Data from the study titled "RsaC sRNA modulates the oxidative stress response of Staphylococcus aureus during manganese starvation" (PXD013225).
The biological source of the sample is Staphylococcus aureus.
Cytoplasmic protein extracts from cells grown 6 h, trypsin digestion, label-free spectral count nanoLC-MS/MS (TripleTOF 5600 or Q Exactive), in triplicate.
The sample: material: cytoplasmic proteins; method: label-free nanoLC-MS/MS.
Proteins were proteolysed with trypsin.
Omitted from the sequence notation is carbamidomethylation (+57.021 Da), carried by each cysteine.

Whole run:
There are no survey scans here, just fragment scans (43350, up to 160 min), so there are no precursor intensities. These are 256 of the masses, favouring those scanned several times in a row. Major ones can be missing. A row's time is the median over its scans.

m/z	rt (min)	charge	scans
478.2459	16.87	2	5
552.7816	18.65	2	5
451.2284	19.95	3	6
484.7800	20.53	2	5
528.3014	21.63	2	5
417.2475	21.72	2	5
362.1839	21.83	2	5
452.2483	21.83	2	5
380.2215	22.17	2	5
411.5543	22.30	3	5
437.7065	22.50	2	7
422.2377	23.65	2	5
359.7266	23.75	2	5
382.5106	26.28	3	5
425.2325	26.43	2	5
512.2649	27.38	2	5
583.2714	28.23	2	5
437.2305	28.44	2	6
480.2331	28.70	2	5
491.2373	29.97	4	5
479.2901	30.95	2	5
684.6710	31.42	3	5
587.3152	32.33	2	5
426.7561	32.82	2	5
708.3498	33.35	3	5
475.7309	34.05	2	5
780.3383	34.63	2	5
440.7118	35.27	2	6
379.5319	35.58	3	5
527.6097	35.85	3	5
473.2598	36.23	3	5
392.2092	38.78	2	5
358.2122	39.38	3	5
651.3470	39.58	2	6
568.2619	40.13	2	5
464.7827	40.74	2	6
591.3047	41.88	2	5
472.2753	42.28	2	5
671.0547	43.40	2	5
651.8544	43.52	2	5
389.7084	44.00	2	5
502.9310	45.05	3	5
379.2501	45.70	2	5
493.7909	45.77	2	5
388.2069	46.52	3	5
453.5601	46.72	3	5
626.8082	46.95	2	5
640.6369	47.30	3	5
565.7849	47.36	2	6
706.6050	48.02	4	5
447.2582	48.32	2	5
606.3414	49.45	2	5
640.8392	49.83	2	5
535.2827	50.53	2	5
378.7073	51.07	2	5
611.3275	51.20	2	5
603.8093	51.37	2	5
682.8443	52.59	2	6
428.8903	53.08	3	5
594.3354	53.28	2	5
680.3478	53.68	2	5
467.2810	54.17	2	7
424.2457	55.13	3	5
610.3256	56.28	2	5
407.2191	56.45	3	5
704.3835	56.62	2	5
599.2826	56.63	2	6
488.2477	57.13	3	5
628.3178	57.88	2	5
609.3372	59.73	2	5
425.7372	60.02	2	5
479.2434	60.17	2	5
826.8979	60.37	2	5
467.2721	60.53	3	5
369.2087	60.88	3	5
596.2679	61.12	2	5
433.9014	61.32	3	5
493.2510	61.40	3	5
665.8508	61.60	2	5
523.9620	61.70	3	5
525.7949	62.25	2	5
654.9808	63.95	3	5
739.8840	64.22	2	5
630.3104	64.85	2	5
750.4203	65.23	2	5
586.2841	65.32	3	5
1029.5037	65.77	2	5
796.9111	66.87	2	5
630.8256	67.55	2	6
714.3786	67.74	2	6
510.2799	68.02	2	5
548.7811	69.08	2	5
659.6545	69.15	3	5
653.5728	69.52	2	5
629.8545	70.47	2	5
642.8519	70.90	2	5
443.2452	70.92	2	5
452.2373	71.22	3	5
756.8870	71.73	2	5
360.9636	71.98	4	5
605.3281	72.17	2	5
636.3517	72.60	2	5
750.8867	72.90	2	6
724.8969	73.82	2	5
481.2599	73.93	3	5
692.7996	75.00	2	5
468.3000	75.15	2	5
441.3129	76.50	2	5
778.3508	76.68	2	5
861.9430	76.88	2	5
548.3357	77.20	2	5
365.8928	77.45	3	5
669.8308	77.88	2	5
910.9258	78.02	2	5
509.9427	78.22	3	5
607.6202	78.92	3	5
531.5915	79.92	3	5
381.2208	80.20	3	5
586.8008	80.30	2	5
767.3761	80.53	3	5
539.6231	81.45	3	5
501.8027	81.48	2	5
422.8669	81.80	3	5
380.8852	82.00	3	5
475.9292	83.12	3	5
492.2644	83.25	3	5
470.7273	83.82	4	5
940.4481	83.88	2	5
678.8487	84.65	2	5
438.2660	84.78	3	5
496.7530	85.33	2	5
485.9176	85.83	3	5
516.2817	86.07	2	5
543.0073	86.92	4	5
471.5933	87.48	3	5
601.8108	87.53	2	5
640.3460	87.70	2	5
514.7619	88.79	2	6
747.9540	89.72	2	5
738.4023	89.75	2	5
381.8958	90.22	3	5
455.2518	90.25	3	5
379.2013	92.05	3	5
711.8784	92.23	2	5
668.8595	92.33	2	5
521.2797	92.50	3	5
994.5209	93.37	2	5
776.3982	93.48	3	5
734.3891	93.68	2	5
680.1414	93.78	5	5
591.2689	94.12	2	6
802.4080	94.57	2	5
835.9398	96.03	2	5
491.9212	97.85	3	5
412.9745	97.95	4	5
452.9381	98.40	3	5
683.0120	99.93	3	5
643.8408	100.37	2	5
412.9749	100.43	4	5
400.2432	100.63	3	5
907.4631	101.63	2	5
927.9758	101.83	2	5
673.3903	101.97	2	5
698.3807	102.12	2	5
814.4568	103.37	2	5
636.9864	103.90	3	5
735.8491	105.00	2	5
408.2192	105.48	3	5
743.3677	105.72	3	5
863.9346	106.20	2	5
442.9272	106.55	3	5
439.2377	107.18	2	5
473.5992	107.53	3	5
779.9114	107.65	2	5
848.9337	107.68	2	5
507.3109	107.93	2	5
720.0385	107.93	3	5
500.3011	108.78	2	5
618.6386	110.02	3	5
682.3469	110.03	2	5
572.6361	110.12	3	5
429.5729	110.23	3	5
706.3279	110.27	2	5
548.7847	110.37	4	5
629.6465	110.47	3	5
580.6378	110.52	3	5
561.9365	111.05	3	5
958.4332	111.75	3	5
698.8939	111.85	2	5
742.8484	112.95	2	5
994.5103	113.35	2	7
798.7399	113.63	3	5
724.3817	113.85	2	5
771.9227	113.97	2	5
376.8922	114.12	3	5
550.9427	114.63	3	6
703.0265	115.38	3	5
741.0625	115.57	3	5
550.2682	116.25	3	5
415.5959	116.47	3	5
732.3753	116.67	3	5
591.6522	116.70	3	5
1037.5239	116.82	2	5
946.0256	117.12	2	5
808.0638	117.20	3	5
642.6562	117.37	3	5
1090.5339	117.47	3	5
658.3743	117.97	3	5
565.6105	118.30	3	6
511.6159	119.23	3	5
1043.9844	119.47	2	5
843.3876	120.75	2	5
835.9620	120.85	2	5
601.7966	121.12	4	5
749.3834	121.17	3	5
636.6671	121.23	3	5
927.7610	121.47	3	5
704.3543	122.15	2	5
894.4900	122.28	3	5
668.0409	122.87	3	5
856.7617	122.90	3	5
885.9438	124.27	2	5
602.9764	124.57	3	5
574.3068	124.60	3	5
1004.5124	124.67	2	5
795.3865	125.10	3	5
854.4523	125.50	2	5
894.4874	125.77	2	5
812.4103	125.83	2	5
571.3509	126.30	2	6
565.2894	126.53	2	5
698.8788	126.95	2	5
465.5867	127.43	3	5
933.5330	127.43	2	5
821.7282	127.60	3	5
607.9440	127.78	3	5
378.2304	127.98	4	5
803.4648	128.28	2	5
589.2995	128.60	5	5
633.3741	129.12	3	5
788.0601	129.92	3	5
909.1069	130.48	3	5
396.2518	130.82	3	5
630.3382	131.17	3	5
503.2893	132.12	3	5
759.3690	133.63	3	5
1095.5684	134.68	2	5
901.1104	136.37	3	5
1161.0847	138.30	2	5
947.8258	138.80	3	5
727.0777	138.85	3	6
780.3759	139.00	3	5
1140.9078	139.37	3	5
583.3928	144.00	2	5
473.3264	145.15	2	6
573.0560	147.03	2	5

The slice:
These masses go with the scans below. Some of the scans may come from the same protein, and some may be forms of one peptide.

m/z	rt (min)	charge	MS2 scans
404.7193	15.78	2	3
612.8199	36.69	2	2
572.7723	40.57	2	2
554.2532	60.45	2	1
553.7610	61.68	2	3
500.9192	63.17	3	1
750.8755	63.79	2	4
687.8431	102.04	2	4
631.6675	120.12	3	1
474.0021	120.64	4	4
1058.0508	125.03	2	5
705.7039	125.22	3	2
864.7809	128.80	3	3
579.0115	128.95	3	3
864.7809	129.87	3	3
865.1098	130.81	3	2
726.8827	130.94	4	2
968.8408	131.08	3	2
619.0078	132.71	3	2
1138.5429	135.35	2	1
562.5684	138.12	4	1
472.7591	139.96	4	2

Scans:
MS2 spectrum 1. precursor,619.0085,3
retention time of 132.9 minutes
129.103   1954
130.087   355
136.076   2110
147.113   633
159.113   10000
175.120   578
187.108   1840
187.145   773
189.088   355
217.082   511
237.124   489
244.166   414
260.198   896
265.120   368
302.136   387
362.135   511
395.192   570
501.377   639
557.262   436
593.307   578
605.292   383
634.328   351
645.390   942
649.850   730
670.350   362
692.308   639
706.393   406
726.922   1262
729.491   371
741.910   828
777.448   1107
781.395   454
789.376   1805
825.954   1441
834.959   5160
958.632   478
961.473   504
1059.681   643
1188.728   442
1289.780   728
Peptide candidates:
1) SVDTYTETTKIDKLLK (prob. 99%)
Protein: Phosphoenolpyruvate carboxykinase (ATP) (pckA, P0C1S4)
Assignments: 129.10 y1-H2O, 130.09 y1-NH3, 136.08 imm(Y), 147.11 y1, 159.11 a2, 187.11 b2, 187.15 y3++, 189.09 int(DT-CO), 217.08 int(DT), 237.12 int(TY-CO), 260.20 y2, 265.12 int(TY), 302.14 b3, 501.38 y4, 645.39 y11++, 726.92 y12++, 729.49 y6, 777.45 y13++, 825.95 y14-H2O++, 834.96 y14++, 958.63 y8, 1059.68 y9, 1188.73 y10, 1289.78 y11

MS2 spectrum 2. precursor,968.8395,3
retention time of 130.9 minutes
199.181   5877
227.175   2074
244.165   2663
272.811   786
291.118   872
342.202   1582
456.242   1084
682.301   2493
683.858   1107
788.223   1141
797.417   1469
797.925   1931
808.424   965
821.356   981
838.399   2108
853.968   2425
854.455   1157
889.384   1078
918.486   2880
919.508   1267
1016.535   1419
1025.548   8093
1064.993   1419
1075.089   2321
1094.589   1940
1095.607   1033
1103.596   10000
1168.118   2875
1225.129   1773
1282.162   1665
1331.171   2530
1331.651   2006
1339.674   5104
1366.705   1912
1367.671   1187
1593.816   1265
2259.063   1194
Peptide candidates:
1) ILDNNEGVLTELGAVNASTGKYTGRSPK (prob. 99%)
Protein: Phosphoenolpyruvate carboxykinase (ATP) (pckA, P0C1S4)
Assignments: 199.18 a2, 227.18 b2, 244.17 y2, 342.20 b3, 456.24 b4, 682.30 b6-NH3, 683.86 y13++, 797.42 y16++, 797.93 y16++ isotope, 808.42 y7, 838.40 b8-NH3, 853.97 y17++, 918.49 y18++, 919.51 y8-NH3, 1016.54 y20-H2O++, 1025.55 y20++, 1075.09 y21++, 1094.59 y10, 1103.60 y22++, 1168.12 y23++, 1225.13 y24++, 1282.16 y25++, 1331.17 b26++, 1339.67 y26++, 1366.71 y13, 1593.82 y16

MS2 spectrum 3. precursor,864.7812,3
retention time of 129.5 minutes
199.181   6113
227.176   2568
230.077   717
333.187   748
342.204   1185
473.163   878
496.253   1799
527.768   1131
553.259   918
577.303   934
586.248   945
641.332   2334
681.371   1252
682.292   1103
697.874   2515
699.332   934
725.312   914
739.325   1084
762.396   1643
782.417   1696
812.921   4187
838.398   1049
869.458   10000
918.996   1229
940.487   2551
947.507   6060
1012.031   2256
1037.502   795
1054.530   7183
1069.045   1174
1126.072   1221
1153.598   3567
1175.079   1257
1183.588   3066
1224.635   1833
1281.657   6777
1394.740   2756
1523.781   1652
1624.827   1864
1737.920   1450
Relative to scan 2, this peptide measures about 312.17 Da lighter. Recurring here: scan 2's b2 and b3. Shifted by that mass, divided by the ion's charge: scan 2's y7 to 496.25 (y4 here), y10 to 782.42 (y7 here), y13 to 1054.53 (y10 here), y13++ to 527.77 (y10++ here), y16 to 1281.66 (y13 here).
Peptide candidates:
1) ILDNNEGVLTELGAVNASTGKYTGR (prob. 99%)
Protein: Phosphoenolpyruvate carboxykinase (ATP) (pckA, P0C1S4)
Assignments: 199.18 a2, 227.18 b2, 230.08 int(DN), 333.19 y3, 342.20 b3, 473.16 int(DNNE), 496.25 y4, 527.77 y10++, 553.26 b5-NH3, 577.30 y11++, 641.33 y13++, 681.37 y6, 697.87 y14++, 699.33 b6, 739.33 b7-NH3, 762.40 y15++, 782.42 y7, 812.92 y16++, 838.40 b8-NH3, 919.00 y18++, 940.49 y9, 947.51 y19++, 1012.03 y20++, 1037.50 y10-NH3, 1054.53 y10, 1069.05 y21++, 1126.07 y22++, 1153.60 y11, 1175.08 y23-NH3++, 1183.59 y23++, 1224.64 y12, 1281.66 y13, 1394.74 y14, 1523.78 y15, 1624.83 y16, 1737.92 y17

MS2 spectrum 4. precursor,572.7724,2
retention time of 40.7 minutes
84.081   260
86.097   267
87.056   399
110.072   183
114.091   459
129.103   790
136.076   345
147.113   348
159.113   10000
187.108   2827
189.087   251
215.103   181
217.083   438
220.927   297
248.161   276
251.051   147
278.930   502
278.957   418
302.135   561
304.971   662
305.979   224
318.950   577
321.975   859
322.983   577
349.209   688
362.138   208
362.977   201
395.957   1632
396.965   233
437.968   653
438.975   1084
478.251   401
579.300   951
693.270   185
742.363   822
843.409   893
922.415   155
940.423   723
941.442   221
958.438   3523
Relative to scan 1, the neutral mass is about 710.47 Da lighter. The peaks in common include scan 1's b2, b3 and y1. Moved by the same mass: that scan's y8 to 248.16 (y2 here), y9 to 349.21 (y3 here), y10 to 478.25 (y4 here), y11 to 579.30 (y5 here).
Peptide candidates:
1) SVDTYTETTK (prob. 99%)
Protein: Phosphoenolpyruvate carboxykinase (ATP) (pckA, P0C1S4)
Assignments: 84.08 imm(K-NH3), 129.10 y1-H2O, 136.08 imm(Y), 147.11 y1, 159.11 a2, 187.11 b2, 189.09 int(DT-CO), 215.10 int(VD), 217.08 int(DT), 248.16 y2, 302.14 b3, 349.21 y3, 478.25 y4, 579.30 y5, 742.36 y6, 843.41 y7, 940.42 y8-H2O, 958.44 y8

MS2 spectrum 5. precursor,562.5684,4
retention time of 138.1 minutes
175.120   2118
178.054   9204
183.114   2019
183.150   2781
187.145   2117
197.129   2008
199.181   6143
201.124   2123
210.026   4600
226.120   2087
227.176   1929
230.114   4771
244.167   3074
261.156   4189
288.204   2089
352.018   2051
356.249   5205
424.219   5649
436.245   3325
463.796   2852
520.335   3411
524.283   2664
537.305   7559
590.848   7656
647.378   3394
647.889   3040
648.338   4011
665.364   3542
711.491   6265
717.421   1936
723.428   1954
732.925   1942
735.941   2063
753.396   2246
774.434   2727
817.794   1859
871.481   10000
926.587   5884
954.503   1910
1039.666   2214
Peptide candidates:
1) LLKKPTSHFQLSTTQLYNK (prob. 90%)
Protein: Phosphoenolpyruvate carboxykinase (ATP) (pckA, P0C1S4)
Assignments: 199.18 a2, 227.18 b2, 261.16 y2, 424.22 y3, 537.31 y4, 590.85 b10++, 648.34 y5-NH3, 665.36 y5
Likely also present: AQKPVDNITQIIGGTPVVKLR (4+, m/z 562.59): 175.12 y1, 288.20 y2, 711.49 y6, 753.40 b7, 926.59 y9, 1039.67 y10

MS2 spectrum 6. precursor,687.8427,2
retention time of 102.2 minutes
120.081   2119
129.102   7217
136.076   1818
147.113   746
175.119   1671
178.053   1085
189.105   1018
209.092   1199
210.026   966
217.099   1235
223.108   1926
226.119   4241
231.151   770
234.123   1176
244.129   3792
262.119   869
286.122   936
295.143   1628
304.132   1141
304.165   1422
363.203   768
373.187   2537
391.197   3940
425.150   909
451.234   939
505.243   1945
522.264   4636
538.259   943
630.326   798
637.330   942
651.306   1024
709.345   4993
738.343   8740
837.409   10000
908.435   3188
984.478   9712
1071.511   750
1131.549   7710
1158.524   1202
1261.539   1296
Peptide candidates:
1) DKFFVSEPSYR (prob. 90%)
Protein: Phosphoenolpyruvate carboxykinase (ATP) (pckA, P0C1S4)
Assignments: 120.08 imm(F), 136.08 imm(Y), 175.12 y1, 226.12 b2-H2O, 244.13 b2, 295.14 int(FF), 363.20 a3, 373.19 b3-H2O, 391.20 b3, 505.24 y4-NH3, 522.26 y4, 538.26 b4, 630.33 y10++, 637.33 b5, 651.31 y5, 738.34 y6, 837.41 y7, 984.48 y8, 1131.55 y9

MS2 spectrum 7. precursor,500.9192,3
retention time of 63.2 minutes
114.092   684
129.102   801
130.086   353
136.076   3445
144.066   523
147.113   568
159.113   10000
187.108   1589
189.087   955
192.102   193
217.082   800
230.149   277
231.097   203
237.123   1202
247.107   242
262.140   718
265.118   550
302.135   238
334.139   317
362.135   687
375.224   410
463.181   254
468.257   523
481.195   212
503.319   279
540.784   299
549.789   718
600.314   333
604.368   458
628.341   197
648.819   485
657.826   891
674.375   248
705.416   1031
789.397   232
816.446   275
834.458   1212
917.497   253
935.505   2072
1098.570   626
Relative to scan 1, the neutral mass is about 354.27 Da lighter. Recurring here: that scan's b2, b3 and y1. Moved by the same mass: scan 1's y6 to 375.22 (y3 here), y8 to 604.37 (y5 here), y9 to 705.42 (y6 here), y10 to 834.46 (y7 here), y11 to 935.51 (y8 here).
Peptide candidates:
1) SVDTYTETTKIDK (prob. 99%)
Protein: Phosphoenolpyruvate carboxykinase (ATP) (pckA, P0C1S4)
Assignments: 129.10 y1-H2O, 130.09 y1-NH3, 136.08 imm(Y), 147.11 y1, 159.11 a2, 187.11 b2, 189.09 int(DT-CO), 217.08 int(DT), 230.15 int(TK), 231.10 int(TE), 237.12 int(TY-CO), 247.11 int(TY-H2O), 262.14 y2, 265.12 int(TY), 302.14 b3, 375.22 y3, 468.26 y8++, 481.20 int(DTYT), 503.32 y4, 540.78 y9-H2O++, 549.79 y9++, 600.31 y10++, 604.37 y5, 648.82 y11-H2O++, 657.83 y11++, 705.42 y6, 816.45 y7-H2O, 834.46 y7, 917.50 y8-H2O, 935.51 y8, 1098.57 y9

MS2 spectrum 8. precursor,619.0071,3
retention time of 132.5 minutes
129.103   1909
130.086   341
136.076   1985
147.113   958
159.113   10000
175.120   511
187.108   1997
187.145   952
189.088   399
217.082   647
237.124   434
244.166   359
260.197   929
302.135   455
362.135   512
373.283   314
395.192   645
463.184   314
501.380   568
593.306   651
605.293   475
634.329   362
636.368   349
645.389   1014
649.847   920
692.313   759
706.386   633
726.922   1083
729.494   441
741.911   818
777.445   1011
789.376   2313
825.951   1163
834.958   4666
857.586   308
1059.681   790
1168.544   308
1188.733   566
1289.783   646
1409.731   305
The same precursor as scan 1 and at about the same time. Shared peaks include scan 1's y6, y9, y10, y11, y11++, y12++, y13++ and y14++.
Peptide candidates:
1) SVDTYTETTKIDKLLK (prob. 99%)
Protein: Phosphoenolpyruvate carboxykinase (ATP) (pckA, P0C1S4)
Assignments: 129.10 y1-H2O, 130.09 y1-NH3, 136.08 imm(Y), 147.11 y1, 159.11 a2, 187.11 b2, 187.15 y3++, 189.09 int(DT-CO), 217.08 int(DT), 260.20 y2, 302.14 b3, 373.28 y3, 501.38 y4, 645.39 y11++, 726.92 y12++, 729.49 y6, 777.45 y13++, 825.95 y14-H2O++, 834.96 y14++, 857.59 y7, 1059.68 y9, 1188.73 y10, 1289.78 y11

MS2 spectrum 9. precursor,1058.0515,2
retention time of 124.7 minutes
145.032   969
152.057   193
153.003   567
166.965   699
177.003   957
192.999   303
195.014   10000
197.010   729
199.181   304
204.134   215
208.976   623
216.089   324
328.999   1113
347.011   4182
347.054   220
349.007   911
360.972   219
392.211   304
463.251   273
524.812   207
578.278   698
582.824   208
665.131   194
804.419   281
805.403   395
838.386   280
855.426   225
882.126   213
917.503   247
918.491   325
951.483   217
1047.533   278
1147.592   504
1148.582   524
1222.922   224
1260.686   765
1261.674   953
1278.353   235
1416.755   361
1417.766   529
Against scan 3, the neutral mass is about 477.23 Da lighter. Shifted by that mass: that scan's y6 to 204.13 (y2 here), y9 to 463.25 (y5 here), y13 to 804.42 (y9 here), y14 to 917.50 (y10 here), y16 to 1147.59 (y12 here).
Peptide candidates:
1) ILDNNEGVLTELGAVNASTGK (prob. 90%)
Protein: Phosphoenolpyruvate carboxykinase (ATP) (pckA, P0C1S4)
Assignments: 199.18 a2, 204.13 y2, 392.21 y4, 463.25 y5, 804.42 y9, 838.39 b8-NH3, 855.43 b8, 917.50 y10, 951.48 b9-NH3, 1147.59 y12, 1260.69 y13, 1416.76 y15, 1417.77 y15 isotope

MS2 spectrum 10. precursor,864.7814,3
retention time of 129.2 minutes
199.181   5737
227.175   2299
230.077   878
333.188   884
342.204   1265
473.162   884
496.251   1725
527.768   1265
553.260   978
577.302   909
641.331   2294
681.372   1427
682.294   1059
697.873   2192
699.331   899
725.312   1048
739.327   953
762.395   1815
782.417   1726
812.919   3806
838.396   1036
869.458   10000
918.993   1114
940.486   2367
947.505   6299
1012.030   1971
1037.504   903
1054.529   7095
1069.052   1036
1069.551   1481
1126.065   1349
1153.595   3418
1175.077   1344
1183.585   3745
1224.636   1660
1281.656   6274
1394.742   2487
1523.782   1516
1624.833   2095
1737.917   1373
The same precursor as scan 3 and at about the same time. The peaks in common include scan 3's y16++, y17, y18++, y19++, y20++, y21++, y22++ and y23++.
Peptide candidates:
1) ILDNNEGVLTELGAVNASTGKYTGR (prob. 99%)
Protein: Phosphoenolpyruvate carboxykinase (ATP) (pckA, P0C1S4)
Assignments: 199.18 a2, 227.18 b2, 230.08 int(DN), 333.19 y3, 342.20 b3, 473.16 int(DNNE), 496.25 y4, 527.77 y10++, 553.26 b5-NH3, 577.30 y11++, 641.33 y13++, 681.37 y6, 697.87 y14++, 699.33 b6, 739.33 b7-NH3, 762.40 y15++, 782.42 y7, 812.92 y16++, 838.40 b8-NH3, 918.99 y18++, 940.49 y9, 947.51 y19++, 1012.03 y20++, 1037.50 y10-NH3, 1054.53 y10, 1069.05 y21++, 1069.55 b10, 1126.07 y22++, 1153.60 y11, 1175.08 y23-NH3++, 1183.59 y23++, 1224.64 y12, 1281.66 y13, 1394.74 y14, 1523.78 y15, 1624.83 y16, 1737.92 y17

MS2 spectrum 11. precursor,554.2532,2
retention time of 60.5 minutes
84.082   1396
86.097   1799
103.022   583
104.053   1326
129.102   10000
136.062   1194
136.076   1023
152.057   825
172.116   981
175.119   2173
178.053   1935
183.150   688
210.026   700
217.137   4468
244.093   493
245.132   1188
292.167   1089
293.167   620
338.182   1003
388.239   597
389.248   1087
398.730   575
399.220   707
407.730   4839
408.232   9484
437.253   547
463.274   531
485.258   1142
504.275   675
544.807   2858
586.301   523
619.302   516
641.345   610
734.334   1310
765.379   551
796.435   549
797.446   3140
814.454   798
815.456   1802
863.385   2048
Peptide candidates:
1) MLEDN[Deamidated]DITR (prob. 99%)
Protein: RNA pseudouridylate synthase (G0X96_09475, A0A6G4J332)
Assignments: 86.10 imm(L/I), 104.05 imm(M), 175.12 y1, 217.14 a2, 245.13 b2, 389.25 y3, 504.28 y4, 619.30 y5, 734.33 y6, 863.39 y7

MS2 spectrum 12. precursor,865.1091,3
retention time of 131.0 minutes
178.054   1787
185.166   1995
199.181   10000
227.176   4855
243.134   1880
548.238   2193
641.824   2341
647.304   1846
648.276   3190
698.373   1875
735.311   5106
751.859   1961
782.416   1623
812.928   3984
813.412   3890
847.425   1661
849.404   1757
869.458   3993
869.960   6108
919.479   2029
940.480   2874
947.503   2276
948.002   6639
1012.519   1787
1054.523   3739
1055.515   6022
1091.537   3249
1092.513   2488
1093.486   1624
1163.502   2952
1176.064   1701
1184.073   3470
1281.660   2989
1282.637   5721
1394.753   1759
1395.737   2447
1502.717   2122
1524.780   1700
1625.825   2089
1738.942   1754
Compared with scan 10, the neutral mass is about 0.98 Da heavier. Recurring here: scan 10's b2, y7 and y9. Shifted by that mass, divided by the ion's charge: that scan's y10 to 1055.52, y13 to 1282.64, y13++ to 641.82, y14 to 1395.74, y14++ to 698.37.
Peptide candidates:
1) ILDNNEGVLTELGAVN[Deamidated]ASTGKYTGR (prob. 95%)
Protein: Phosphoenolpyruvate carboxykinase (ATP) (pckA, P0C1S4)
Assignments: 199.18 a2, 227.18 b2, 243.13 int(EL), 641.82 y13++, 698.37 y14++, 782.42 y7, 813.41 y16++, 869.46 y8, 869.96 y17++, 919.48 y18++, 940.48 y9, 948.00 y19++, 1012.52 y20++, 1055.52 y10, 1184.07 y23++, 1282.64 y13, 1395.74 y14, 1524.78 y15, 1625.83 y16

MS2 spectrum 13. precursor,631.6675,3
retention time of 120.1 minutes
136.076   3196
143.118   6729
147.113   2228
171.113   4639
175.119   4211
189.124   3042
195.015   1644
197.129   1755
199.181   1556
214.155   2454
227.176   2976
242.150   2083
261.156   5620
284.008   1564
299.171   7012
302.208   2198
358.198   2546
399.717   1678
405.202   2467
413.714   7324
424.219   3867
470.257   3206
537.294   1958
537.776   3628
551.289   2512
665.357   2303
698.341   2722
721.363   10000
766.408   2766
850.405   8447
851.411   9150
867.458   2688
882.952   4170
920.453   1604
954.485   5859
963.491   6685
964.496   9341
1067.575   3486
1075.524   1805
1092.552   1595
Relative to scan 5, this peptide measures about 354.26 Da lighter. Shared peaks include scan 5's y2, y3 and y5. Moved by the same mass, divided by the ion's charge: that scan's b10++ to 413.71 (b7++ here).
Peptide candidates:
1) KPTSHFQLSTTQLYNK (prob. 99%)
Protein: Phosphoenolpyruvate carboxykinase (ATP) (pckA, P0C1S4)
Assignments: 136.08 imm(Y), 147.11 y1, 261.16 y2, 405.20 b7-NH3++, 413.71 b7++, 424.22 y3, 470.26 b8++, 551.29 b5, 665.36 y5, 766.41 y6, 867.46 y7, 882.95 y15++, 954.49 y8, 1067.58 y9

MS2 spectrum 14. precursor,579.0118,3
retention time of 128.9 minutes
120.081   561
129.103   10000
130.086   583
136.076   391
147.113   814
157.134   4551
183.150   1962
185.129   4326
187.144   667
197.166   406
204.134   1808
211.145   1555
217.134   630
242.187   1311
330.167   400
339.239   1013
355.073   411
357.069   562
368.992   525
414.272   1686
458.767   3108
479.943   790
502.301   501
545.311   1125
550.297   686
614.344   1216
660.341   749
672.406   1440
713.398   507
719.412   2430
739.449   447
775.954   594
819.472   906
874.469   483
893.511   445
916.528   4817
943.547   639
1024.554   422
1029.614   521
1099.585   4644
Peptide candidates:
1) ALLPLKPQTIDMPIGK (prob. 99%)
Protein: RNA pseudouridylate synthase (G0X96_09475, A0A6G4J332)
Assignments: 129.10 y1-H2O, 130.09 y1-NH3, 147.11 y1, 157.13 a2, 183.15 int(LP-CO), 185.13 b2, 204.13 y2, 211.15 int(LP), 242.19 int(LK), 330.17 int(TID), 339.24 int(PLK), 414.27 y4, 479.94 y13+++, 545.31 y5, 550.30 y10++, 614.34 y11++, 660.34 y6, 719.41 y13++, 775.95 y14++, 874.47 y8, 1099.59 y10

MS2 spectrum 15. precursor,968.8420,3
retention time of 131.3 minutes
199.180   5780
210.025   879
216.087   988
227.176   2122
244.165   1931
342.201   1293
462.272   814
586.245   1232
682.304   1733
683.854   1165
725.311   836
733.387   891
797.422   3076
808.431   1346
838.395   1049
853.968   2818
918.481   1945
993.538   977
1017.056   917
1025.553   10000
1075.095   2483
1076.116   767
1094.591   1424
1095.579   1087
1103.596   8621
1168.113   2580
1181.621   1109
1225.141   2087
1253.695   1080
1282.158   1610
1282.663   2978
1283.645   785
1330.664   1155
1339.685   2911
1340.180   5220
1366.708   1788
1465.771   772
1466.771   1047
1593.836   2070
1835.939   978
The same precursor as scan 2 and at about the same time. Shared peaks include that scan's y18++, y20++, y21++, y22++, y23++, y24++, y25++ and y26++.
Peptide candidates:
1) ILDNNEGVLTELGAVNASTGKYTGRSPK (prob. 99%)
Protein: Phosphoenolpyruvate carboxykinase (ATP) (pckA, P0C1S4)
Assignments: 199.18 a2, 227.18 b2, 244.17 y2, 342.20 b3, 682.30 b6-NH3, 683.85 y13++, 733.39 y14++, 797.42 y16++, 808.43 y7, 838.40 b8-NH3, 853.97 y17++, 918.48 y18++, 993.54 y9, 1017.06 y20-NH3++, 1025.55 y20++, 1075.10 y21++, 1094.59 y10, 1103.60 y22++, 1168.11 y23++, 1181.62 y11, 1225.14 y24++, 1282.16 y25++, 1282.66 y25++ isotope, 1330.66 y26-H2O++, 1339.69 y26++, 1340.18 y26++ isotope, 1366.71 y13, 1465.77 y14, 1466.77 y14 isotope, 1593.84 y16, 1835.94 y18

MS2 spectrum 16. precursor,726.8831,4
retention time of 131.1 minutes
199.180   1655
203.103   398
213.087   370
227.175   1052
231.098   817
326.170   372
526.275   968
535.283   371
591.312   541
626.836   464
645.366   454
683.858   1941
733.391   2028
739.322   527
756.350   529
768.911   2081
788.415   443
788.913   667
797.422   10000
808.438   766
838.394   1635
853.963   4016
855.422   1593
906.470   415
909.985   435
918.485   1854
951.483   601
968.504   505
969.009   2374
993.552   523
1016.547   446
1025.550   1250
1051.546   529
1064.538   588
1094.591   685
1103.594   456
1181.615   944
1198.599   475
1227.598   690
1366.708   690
Same neutral mass as scan 15, at another charge and at about the same time. The peaks in common include scan 15's y13, y13++, y14++, y16++, y17++, y18++, y20++ and y22++.
Peptide candidates:
1) ILDNNEGVLTELGAVNASTGKYTGRSPK (prob. 99%)
Protein: Phosphoenolpyruvate carboxykinase (ATP) (pckA, P0C1S4)
Assignments: 199.18 a2, 203.10 int(TE-CO), 213.09 int(TE-H2O), 227.18 b2, 231.10 int(TE), 591.31 y11++, 626.84 y12++, 645.37 y6, 683.86 y13++, 733.39 y14++, 739.32 b7-NH3, 756.35 b7, 768.91 y15++, 788.42 y16-H2O++, 788.91 y16-NH3++, 797.42 y16++, 808.44 y7, 838.39 b8-NH3, 853.96 y17++, 855.42 b8, 918.49 y18++, 951.48 b9-NH3, 968.50 b9, 969.01 y19++, 993.55 y9, 1016.55 y20-H2O++, 1025.55 y20++, 1051.55 b10-H2O, 1094.59 y10, 1103.59 y22++, 1198.60 b11, 1366.71 y13

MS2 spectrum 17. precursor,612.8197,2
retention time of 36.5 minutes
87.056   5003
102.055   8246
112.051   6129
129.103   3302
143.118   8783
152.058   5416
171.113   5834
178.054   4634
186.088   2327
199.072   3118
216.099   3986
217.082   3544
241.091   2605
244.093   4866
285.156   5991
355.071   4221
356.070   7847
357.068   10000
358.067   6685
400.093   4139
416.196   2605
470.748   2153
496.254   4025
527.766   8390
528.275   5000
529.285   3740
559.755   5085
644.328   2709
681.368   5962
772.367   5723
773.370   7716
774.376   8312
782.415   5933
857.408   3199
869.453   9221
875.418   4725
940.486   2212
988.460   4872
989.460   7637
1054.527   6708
Against scan 3, this peptide measures about 1367.70 Da lighter. The peaks in common include that scan's y4, y6, y7, y9, y10 and y10++.
Peptide candidates:
1) AVNASTGKYTGR (prob. 99%)
Protein: Phosphoenolpyruvate carboxykinase (ATP) (pckA, P0C1S4)
Assignments: 87.06 imm(N), 143.12 a2, 171.11 b2, 285.16 b3, 470.75 y9++, 496.25 y4, 527.77 y10++, 681.37 y6, 782.42 y7, 869.45 y8, 875.42 b9-NH3, 940.49 y9, 1054.53 y10

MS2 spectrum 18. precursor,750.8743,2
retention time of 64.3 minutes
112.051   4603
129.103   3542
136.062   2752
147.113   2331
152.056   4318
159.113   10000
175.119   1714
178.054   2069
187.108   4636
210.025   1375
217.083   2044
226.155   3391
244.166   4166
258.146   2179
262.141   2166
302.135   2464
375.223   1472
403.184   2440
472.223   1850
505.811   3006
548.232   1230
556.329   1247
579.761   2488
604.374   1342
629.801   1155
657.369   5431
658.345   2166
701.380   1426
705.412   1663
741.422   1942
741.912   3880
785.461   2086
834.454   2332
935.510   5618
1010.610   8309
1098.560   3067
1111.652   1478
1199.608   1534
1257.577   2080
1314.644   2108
Same neutral mass as scan 7, at another charge. Shared peaks include that scan's y1, y2, y3, y5, y6, y7, y8 and y9.
Peptide candidates:
1) SVDTYTETTKIDK (prob. 99%)
Protein: Phosphoenolpyruvate carboxykinase (ATP) (pckA, P0C1S4)
Assignments: 129.10 y1-H2O, 147.11 y1, 159.11 a2, 187.11 b2, 262.14 y2, 302.14 b3, 375.22 y3, 403.18 b4, 548.23 b5-H2O, 604.37 y5, 705.41 y6, 834.45 y7, 935.51 y8, 1098.56 y9, 1199.61 y10, 1314.64 y11
Likely also present: VGTMTPKKPNSALR (2+, m/z 750.42): 175.12 y1, 258.15 b3, 657.37 y6, 785.46 y7, 1010.61 y9, 1111.65 y10

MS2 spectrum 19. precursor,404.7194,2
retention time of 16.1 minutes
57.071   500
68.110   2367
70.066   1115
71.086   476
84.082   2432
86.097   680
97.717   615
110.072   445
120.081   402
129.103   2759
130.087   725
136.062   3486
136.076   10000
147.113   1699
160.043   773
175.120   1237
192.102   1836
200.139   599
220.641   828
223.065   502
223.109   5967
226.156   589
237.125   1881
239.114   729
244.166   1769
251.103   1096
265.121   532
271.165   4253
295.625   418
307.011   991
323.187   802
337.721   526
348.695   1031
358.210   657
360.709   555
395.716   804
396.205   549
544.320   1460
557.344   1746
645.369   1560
Peptide candidates:
1) YTGRSPK (prob. 95%)
Protein: Phosphoenolpyruvate carboxykinase (ATP) (pckA, P0C1S4)
Assignments: 70.07 imm(P), 84.08 imm(K-NH3), 129.10 y1-H2O, 130.09 y1-NH3, 136.08 imm(Y), 147.11 y1, 226.16 y2-H2O, 237.13 a2, 244.17 y2, 265.12 b2, 323.19 y6++, 395.72 parent-H2O++, 396.21 parent-NH3++, 544.32 y5, 645.37 y6

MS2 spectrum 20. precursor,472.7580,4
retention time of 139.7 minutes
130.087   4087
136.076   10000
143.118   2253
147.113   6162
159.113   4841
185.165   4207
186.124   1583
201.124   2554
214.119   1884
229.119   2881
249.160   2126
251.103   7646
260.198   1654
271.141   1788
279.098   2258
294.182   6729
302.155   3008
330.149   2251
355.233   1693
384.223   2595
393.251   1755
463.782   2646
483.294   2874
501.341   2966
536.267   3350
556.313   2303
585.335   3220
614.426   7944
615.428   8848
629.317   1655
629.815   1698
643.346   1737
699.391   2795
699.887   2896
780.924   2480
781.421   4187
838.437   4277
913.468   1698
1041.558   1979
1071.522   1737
Peptide candidates:
1) VLDYLDKKDELYVFK (prob. 99%)
Protein: Phosphoenolpyruvate carboxykinase (ATP) (pckA, P0C1S4)
Assignments: 130.09 y1-NH3, 136.08 imm(Y), 147.11 y1, 185.17 a2, 201.12 int(LD-CO), 229.12 int(LD), 251.10 int(DY-CO), 279.10 int(DY), 294.18 y2, 393.25 y3, 556.31 y4, 585.34 y9++, 699.39 y11++, 699.89 y11++ isotope, 780.92 y12++, 781.42 y6-NH3, 838.44 y13++, 913.47 y7, 1041.56 y8

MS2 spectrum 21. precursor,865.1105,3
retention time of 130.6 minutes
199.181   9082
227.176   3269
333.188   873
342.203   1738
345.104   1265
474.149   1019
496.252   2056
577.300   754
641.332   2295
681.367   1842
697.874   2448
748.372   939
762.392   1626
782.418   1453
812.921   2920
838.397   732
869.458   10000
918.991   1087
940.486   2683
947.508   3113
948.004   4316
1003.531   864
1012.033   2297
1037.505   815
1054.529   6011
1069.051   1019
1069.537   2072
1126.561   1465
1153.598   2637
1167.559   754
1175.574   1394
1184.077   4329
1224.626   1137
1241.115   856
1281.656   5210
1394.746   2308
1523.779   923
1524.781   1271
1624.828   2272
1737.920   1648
Same precursor as scan 12 and at about the same time. A modification may sit on another residue here, which would move the fragments between the two sites. Recurring here: that scan's b2, y7, y8, y9 and y23++.
Peptide candidates:
1) ILDN[Deamidated]NEGVLTELGAVNASTGKYTGR (prob. 50%)
2) ILDNN[Deamidated]EGVLTELGAVNASTGKYTGR (prob. 45%)
Too few site-determining ions to place the modification firmly.
Protein: Phosphoenolpyruvate carboxykinase (ATP) (pckA, P0C1S4)
Assignments for the first candidate: 199.18 a2, 227.18 b2, 333.19 y3, 342.20 b3, 345.10 int(DN[Deamidated]N), 474.15 int(DN[Deamidated]NE), 496.25 y4, 577.30 y11++, 641.33 y13++, 681.37 y6, 697.87 y14++, 762.39 y15++, 782.42 y7, 812.92 y16++, 838.40 b8-H2O, 869.46 y8, 918.99 y18++, 940.49 y9, 947.51 y19++, 948.00 y19++ isotope, 1012.03 y20++, 1037.51 y10-NH3, 1054.53 y10, 1069.05 y21++, 1126.56 y22++, 1153.60 y11, 1175.57 y23-NH3++, 1184.08 y23++, 1224.63 y12, 1281.66 y13, 1394.75 y14, 1523.78 y15, 1524.78 y15 isotope, 1624.83 y16, 1737.92 y17

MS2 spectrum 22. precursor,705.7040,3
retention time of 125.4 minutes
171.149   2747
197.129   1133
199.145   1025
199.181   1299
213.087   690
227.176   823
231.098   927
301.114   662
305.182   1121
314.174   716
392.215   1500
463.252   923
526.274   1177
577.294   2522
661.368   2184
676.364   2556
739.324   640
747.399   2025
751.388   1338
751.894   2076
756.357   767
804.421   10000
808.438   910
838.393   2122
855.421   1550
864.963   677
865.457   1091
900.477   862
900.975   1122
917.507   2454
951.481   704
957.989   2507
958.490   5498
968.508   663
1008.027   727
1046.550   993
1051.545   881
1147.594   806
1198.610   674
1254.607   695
Same neutral mass as scan 9, in a different charge state. The peaks in common include scan 9's b8, y4, y5, y9, y10 and y12.
Peptide candidates:
1) ILDNNEGVLTELGAVNASTGK (prob. 99%)
Protein: Phosphoenolpyruvate carboxykinase (ATP) (pckA, P0C1S4)
Assignments: 199.18 a2, 213.09 int(TE-H2O), 227.18 b2, 231.10 int(TE), 301.11 int(NEG), 305.18 y3, 392.22 y4, 463.25 y5, 577.29 y6, 676.36 y7, 739.32 b7-NH3, 747.40 y8, 756.36 b7, 804.42 y9, 838.39 b8-NH3, 855.42 b8, 900.48 y10-NH3, 917.51 y10, 951.48 b9-NH3, 968.51 b9, 1046.55 y11, 1051.55 b10-H2O, 1147.59 y12

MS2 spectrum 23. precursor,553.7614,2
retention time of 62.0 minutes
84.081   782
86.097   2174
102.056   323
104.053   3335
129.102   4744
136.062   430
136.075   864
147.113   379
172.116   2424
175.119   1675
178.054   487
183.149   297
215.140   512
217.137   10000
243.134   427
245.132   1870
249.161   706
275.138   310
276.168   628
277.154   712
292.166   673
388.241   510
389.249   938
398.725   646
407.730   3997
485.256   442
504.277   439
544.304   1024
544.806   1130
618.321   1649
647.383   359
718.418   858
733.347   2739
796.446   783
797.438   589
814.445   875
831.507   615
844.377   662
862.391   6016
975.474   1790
Relative to scan 11, the neutral mass is about 0.98 Da lighter. The peaks in common include scan 11's b2, y1, y3 and y4. Moved by the same mass: that scan's y5 to 618.32, y6 to 733.35, y7 to 862.39.
Peptide candidates:
1) MLEDNDITR (prob. 99%)
Protein: RNA pseudouridylate synthase (G0X96_09475, A0A6G4J332)
Assignments: 86.10 imm(L/I), 102.06 imm(E), 104.05 imm(M), 175.12 y1, 215.14 int(IT), 217.14 a2, 243.13 int(LE), 245.13 b2, 276.17 y2, 389.25 y3, 504.28 y4, 618.32 y5, 733.35 y6, 844.38 y7-H2O, 862.39 y7, 975.47 y8

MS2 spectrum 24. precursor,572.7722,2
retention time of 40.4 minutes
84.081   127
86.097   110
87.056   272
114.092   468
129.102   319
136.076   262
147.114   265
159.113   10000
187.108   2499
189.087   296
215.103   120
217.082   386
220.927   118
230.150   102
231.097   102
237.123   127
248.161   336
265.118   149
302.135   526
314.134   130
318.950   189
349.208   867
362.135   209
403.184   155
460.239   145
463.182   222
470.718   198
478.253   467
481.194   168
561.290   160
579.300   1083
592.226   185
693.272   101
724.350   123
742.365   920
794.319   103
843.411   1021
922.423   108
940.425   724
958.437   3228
The same precursor as scan 4 and at about the same time. Shared peaks include scan 4's y1, y2, y3, y4, y5, y6, y7 and y8.
Peptide candidates:
1) SVDTYTETTK (prob. 99%)
Protein: Phosphoenolpyruvate carboxykinase (ATP) (pckA, P0C1S4)
Assignments: 84.08 imm(K-NH3), 129.10 y1-H2O, 136.08 imm(Y), 147.11 y1, 159.11 a2, 187.11 b2, 189.09 int(DT-CO), 215.10 int(VD), 217.08 int(DT), 230.15 y2-H2O, 231.10 int(TE), 237.12 int(TY-CO), 248.16 y2, 265.12 int(TY), 302.14 b3, 349.21 y3, 403.18 b4, 460.24 y4-H2O, 470.72 y8-H2O++, 478.25 y4, 481.19 int(DTYT), 561.29 y5-H2O, 579.30 y5, 724.35 y6-H2O, 742.37 y6, 843.41 y7, 940.43 y8-H2O, 958.44 y8

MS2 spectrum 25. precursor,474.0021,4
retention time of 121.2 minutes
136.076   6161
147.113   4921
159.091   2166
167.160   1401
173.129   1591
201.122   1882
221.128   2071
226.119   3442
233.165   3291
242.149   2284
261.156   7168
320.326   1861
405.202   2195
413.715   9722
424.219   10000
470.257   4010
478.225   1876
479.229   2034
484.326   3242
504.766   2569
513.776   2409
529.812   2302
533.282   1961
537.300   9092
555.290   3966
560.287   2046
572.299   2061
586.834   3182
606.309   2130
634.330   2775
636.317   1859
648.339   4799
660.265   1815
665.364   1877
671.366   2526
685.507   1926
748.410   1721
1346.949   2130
Same neutral mass as scan 13, in a different charge state. Shared peaks include that scan's b7++, b8++, y1, y2, y3 and y5.
Peptide candidates:
1) KPTSHFQLSTTQLYNK (prob. 99%)
Protein: Phosphoenolpyruvate carboxykinase (ATP) (pckA, P0C1S4)
Assignments: 136.08 imm(Y), 147.11 y1, 173.13 int(LS-CO), 201.12 int(LS), 242.15 int(QL), 261.16 y2, 405.20 b7-NH3++, 413.72 b7++, 424.22 y3, 470.26 b8++, 504.77 b9-H2O++, 513.78 b9++, 533.28 b5-H2O, 537.30 y4, 555.29 b10-H2O++, 606.31 b11-NH3++, 648.34 y5-NH3, 665.36 y5

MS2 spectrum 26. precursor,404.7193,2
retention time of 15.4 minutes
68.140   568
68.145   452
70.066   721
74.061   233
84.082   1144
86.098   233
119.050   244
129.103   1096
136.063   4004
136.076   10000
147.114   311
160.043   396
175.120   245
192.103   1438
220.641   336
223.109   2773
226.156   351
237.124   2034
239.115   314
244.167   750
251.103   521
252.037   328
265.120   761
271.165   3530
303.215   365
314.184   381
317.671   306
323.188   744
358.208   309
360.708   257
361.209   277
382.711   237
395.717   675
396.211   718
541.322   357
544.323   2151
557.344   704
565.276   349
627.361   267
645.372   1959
Same precursor as scan 19. Recurring here: scan 19's b2, y1, y2, y5, y6 and y6++.
Peptide candidates:
1) YTGRSPK (prob. 98%)
Protein: Phosphoenolpyruvate carboxykinase (ATP) (pckA, P0C1S4)
Assignments: 70.07 imm(P), 74.06 imm(T), 84.08 imm(K-NH3), 129.10 y1-H2O, 136.08 imm(Y), 147.11 y1, 226.16 y2-H2O, 237.12 a2, 244.17 y2, 265.12 b2, 314.18 y6-H2O++, 323.19 y6++, 395.72 parent-H2O++, 396.21 parent-NH3++, 544.32 y5, 565.28 b5, 627.36 y6-H2O, 645.37 y6

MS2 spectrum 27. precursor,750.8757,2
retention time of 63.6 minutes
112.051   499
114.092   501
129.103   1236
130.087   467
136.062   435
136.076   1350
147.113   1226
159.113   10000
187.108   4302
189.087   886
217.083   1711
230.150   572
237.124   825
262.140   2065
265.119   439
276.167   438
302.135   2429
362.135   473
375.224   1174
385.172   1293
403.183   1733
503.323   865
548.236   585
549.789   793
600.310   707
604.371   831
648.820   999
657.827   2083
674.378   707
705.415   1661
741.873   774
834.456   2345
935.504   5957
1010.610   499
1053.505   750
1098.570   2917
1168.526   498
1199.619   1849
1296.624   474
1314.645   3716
The same neutral mass as scan 7, at another charge and at about the same time. The peaks in common include scan 7's y5, y6, y7, y8, y9, y9++, y10++ and y11++.
Peptide candidates:
1) SVDTYTETTKIDK (prob. 99%)
Protein: Phosphoenolpyruvate carboxykinase (ATP) (pckA, P0C1S4)
Assignments: 129.10 y1-H2O, 130.09 y1-NH3, 136.08 imm(Y), 147.11 y1, 159.11 a2, 187.11 b2, 189.09 int(DT-CO), 217.08 int(DT), 230.15 int(TK), 237.12 int(TY-CO), 262.14 y2, 265.12 int(TY), 302.14 b3, 375.22 y3, 385.17 b4-H2O, 403.18 b4, 503.32 y4, 548.24 b5-H2O, 549.79 y9++, 600.31 y10++, 604.37 y5, 648.82 y11-H2O++, 657.83 y11++, 705.42 y6, 741.87 parent-H2O++, 834.46 y7, 935.50 y8, 1098.57 y9, 1199.62 y10, 1296.62 y11-H2O, 1314.65 y11

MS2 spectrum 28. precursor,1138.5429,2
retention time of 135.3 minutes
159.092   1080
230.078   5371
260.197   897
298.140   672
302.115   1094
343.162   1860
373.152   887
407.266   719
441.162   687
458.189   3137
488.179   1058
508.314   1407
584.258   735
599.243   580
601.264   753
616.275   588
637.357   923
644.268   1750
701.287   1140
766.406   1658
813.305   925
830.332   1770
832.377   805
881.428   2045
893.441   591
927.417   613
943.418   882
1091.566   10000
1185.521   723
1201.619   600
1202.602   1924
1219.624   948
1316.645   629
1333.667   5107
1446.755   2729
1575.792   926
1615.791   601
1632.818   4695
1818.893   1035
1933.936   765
Peptide candidates:
1) DNIDWGEINQPIDEETFLK (prob. 99%)
Protein: Phosphoenolpyruvate carboxykinase (ATP) (pckA, P0C1S4)
Assignments: 159.09 imm(W), 230.08 b2, 260.20 y2, 302.12 int(DW), 343.16 b3, 373.15 int(WGE), 407.27 y3, 441.16 b4-NH3, 458.19 b4, 488.18 int(DWGE), 508.31 y4, 584.26 int(PIDEE), 616.28 a5, 637.36 y5, 644.27 b5, 701.29 b6, 766.41 y6, 813.31 b7-NH3, 830.33 b7, 881.43 y7, 943.42 b8, 1091.57 y9, 1185.52 b10, 1201.62 y10-H2O, 1202.60 y10-NH3, 1219.62 y10, 1316.65 y11-NH3, 1333.67 y11, 1446.76 y12, 1575.79 y13, 1615.79 y14-NH3, 1632.82 y14, 1818.89 y15, 1933.94 y16

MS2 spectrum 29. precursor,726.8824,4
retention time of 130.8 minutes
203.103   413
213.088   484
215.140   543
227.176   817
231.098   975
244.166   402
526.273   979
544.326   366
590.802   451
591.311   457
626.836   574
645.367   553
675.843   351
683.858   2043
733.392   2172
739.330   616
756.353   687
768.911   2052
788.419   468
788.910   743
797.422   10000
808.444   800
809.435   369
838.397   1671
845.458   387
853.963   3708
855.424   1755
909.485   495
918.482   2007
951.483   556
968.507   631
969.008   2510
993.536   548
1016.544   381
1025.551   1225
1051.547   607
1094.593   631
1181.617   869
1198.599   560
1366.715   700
The same precursor as scan 16 and at about the same time. Recurring here: scan 16's y13++, y14++, y15++, y16++, y17++, y18++, y19++ and y20++.
Peptide candidates:
1) ILDNNEGVLTELGAVNASTGKYTGRSPK (prob. 99%)
Protein: Phosphoenolpyruvate carboxykinase (ATP) (pckA, P0C1S4)
Assignments: 203.10 int(TE-CO), 213.09 int(TE-H2O), 215.14 int(LT), 227.18 b2, 231.10 int(TE), 244.17 y2, 544.33 y5, 591.31 y11++, 626.84 y12++, 645.37 y6, 683.86 y13++, 733.39 y14++, 739.33 b7-NH3, 756.35 b7, 768.91 y15++, 788.42 y16-H2O++, 788.91 y16-NH3++, 797.42 y16++, 838.40 b8-NH3, 845.46 y17-NH3++, 853.96 y17++, 855.42 b8, 909.49 y18-H2O++, 918.48 y18++, 951.48 b9-NH3, 968.51 b9, 969.01 y19++, 993.54 y9, 1016.54 y20-H2O++, 1025.55 y20++, 1051.55 b10-H2O, 1094.59 y10, 1181.62 y11, 1198.60 b11, 1366.72 y13

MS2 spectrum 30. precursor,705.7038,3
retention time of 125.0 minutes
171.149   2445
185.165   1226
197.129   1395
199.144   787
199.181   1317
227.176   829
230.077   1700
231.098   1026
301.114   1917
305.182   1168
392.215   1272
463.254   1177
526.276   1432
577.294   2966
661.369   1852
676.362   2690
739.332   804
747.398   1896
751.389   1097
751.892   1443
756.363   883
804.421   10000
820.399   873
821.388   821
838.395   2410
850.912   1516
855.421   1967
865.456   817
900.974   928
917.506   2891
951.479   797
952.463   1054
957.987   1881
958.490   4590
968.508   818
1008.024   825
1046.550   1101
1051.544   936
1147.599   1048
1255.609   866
The same precursor as scan 22 and at about the same time. Shared peaks include scan 22's y5, y6, y7, y8, y9, y10, y11 and y12.
Peptide candidates:
1) ILDNNEGVLTELGAVNASTGK (prob. 99%)
Protein: Phosphoenolpyruvate carboxykinase (ATP) (pckA, P0C1S4)
Assignments: 199.18 a2, 227.18 b2, 230.08 int(DN), 231.10 int(TE), 301.11 int(NEG), 305.18 y3, 392.22 y4, 463.25 y5, 577.29 y6, 676.36 y7, 739.33 b7-NH3, 747.40 y8, 804.42 y9, 838.40 b8-NH3, 855.42 b8, 917.51 y10, 951.48 b9-NH3, 968.51 b9, 1046.55 y11, 1051.54 b10-H2O, 1147.60 y12

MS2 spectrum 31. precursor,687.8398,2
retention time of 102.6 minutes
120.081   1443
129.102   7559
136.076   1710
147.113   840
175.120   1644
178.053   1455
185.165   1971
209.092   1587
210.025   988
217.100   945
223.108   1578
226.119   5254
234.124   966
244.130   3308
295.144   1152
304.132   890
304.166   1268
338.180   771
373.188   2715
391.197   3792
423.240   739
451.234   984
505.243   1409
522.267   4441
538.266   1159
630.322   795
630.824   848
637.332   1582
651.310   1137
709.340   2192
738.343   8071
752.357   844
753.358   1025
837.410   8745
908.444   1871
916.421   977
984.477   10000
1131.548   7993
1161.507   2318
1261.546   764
Same precursor as scan 6 and at about the same time. Shared peaks include scan 6's y1, y4, y5, y6, y7, y8, y9 and y10++.
Peptide candidates:
1) DKFFVSEPSYR (prob. 99%)
Protein: Phosphoenolpyruvate carboxykinase (ATP) (pckA, P0C1S4)
Assignments: 120.08 imm(F), 136.08 imm(Y), 175.12 y1, 226.12 b2-H2O, 244.13 b2, 295.14 int(FF), 338.18 y2, 373.19 b3-H2O, 391.20 b3, 423.24 int(KFF), 505.24 y4-NH3, 522.27 y4, 538.27 b4, 630.32 y10++, 630.82 y10++ isotope, 637.33 b5, 651.31 y5, 738.34 y6, 837.41 y7, 984.48 y8, 1131.55 y9

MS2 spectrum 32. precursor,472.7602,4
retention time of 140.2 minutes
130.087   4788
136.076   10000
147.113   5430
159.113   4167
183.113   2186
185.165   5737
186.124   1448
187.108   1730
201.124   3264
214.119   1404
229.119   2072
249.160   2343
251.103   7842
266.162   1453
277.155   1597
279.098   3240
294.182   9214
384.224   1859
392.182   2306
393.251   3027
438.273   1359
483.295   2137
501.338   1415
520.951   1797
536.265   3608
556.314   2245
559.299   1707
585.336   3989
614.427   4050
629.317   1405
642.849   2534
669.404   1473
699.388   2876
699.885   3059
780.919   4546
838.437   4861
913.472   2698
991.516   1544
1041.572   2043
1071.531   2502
The same precursor as scan 20 and at about the same time. Shared peaks include that scan's y3, y4, y7, y8, y9++, y11++, y12++ and y13++.
Peptide candidates:
1) VLDYLDKKDELYVFK (prob. 99%)
Protein: Phosphoenolpyruvate carboxykinase (ATP) (pckA, P0C1S4)
Assignments: 130.09 y1-NH3, 136.08 imm(Y), 147.11 y1, 185.17 a2, 201.12 int(LD-CO), 229.12 int(LD), 251.10 int(DY-CO), 277.16 y2-NH3, 279.10 int(DY), 294.18 y2, 392.18 int(LDY), 393.25 y3, 520.95 y12+++, 556.31 y4, 559.30 y13+++, 585.34 y9++, 642.85 y10++, 669.40 y5, 699.39 y11++, 699.89 y11++ isotope, 780.92 y12++, 838.44 y13++, 913.47 y7, 1041.57 y8

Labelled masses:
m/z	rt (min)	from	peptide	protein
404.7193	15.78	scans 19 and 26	YTGRSPK	pckA
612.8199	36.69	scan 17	AVNASTGKYTGR	pckA
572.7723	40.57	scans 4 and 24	SVDTYTETTK	pckA
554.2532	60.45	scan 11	MLEDN[Deamidated]DITR	RNA pseudouridylate synthase (A0A6G4J332)
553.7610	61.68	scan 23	MLEDNDITR	RNA pseudouridylate synthase (A0A6G4J332)
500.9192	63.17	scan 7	SVDTYTETTKIDK	pckA
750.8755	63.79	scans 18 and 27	SVDTYTETTKIDK	pckA
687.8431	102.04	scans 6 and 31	DKFFVSEPSYR	pckA
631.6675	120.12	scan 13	KPTSHFQLSTTQLYNK	pckA
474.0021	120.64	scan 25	KPTSHFQLSTTQLYNK	pckA
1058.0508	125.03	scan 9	ILDNNEGVLTELGAVNASTGK	pckA
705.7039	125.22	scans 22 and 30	ILDNNEGVLTELGAVNASTGK	pckA
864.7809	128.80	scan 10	ILDNNEGVLTELGAVNASTGKYTGR	pckA
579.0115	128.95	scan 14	ALLPLKPQTIDMPIGK	RNA pseudouridylate synthase (A0A6G4J332)
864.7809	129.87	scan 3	ILDNNEGVLTELGAVNASTGKYTGR	pckA
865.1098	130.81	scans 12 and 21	ILDNNEGVLTELGAVN[Deamidated]ASTGKYTGR	pckA
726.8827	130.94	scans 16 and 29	ILDNNEGVLTELGAVNASTGKYTGRSPK	pckA
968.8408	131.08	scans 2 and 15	ILDNNEGVLTELGAVNASTGKYTGRSPK	pckA
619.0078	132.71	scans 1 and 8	SVDTYTETTKIDKLLK	pckA
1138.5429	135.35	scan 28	DNIDWGEINQPIDEETFLK	pckA
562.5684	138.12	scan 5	LLKKPTSHFQLSTTQLYNK	pckA
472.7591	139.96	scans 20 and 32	VLDYLDKKDELYVFK	pckA

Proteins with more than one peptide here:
- Scans 1, 2, 3, 4, 5, 6, 7, 8, 9, 10, 12, 13, 15, 16, 17, 18, 19, 20, 21, 22, 24, 25, 26, 27, 28, 29, 30, 31 and 32: 13 peptides of Phosphoenolpyruvate carboxykinase (ATP) (pckA, P0C1S4). These scans cover residues 2-91 and 96-110 of its 530 residues.
- Scans 11, 14 and 23: 2 peptides of RNA pseudouridylate synthase (G0X96_09475, A0A6G4J332). These scans cover residues 147-155 and 163-178 of its 273 residues.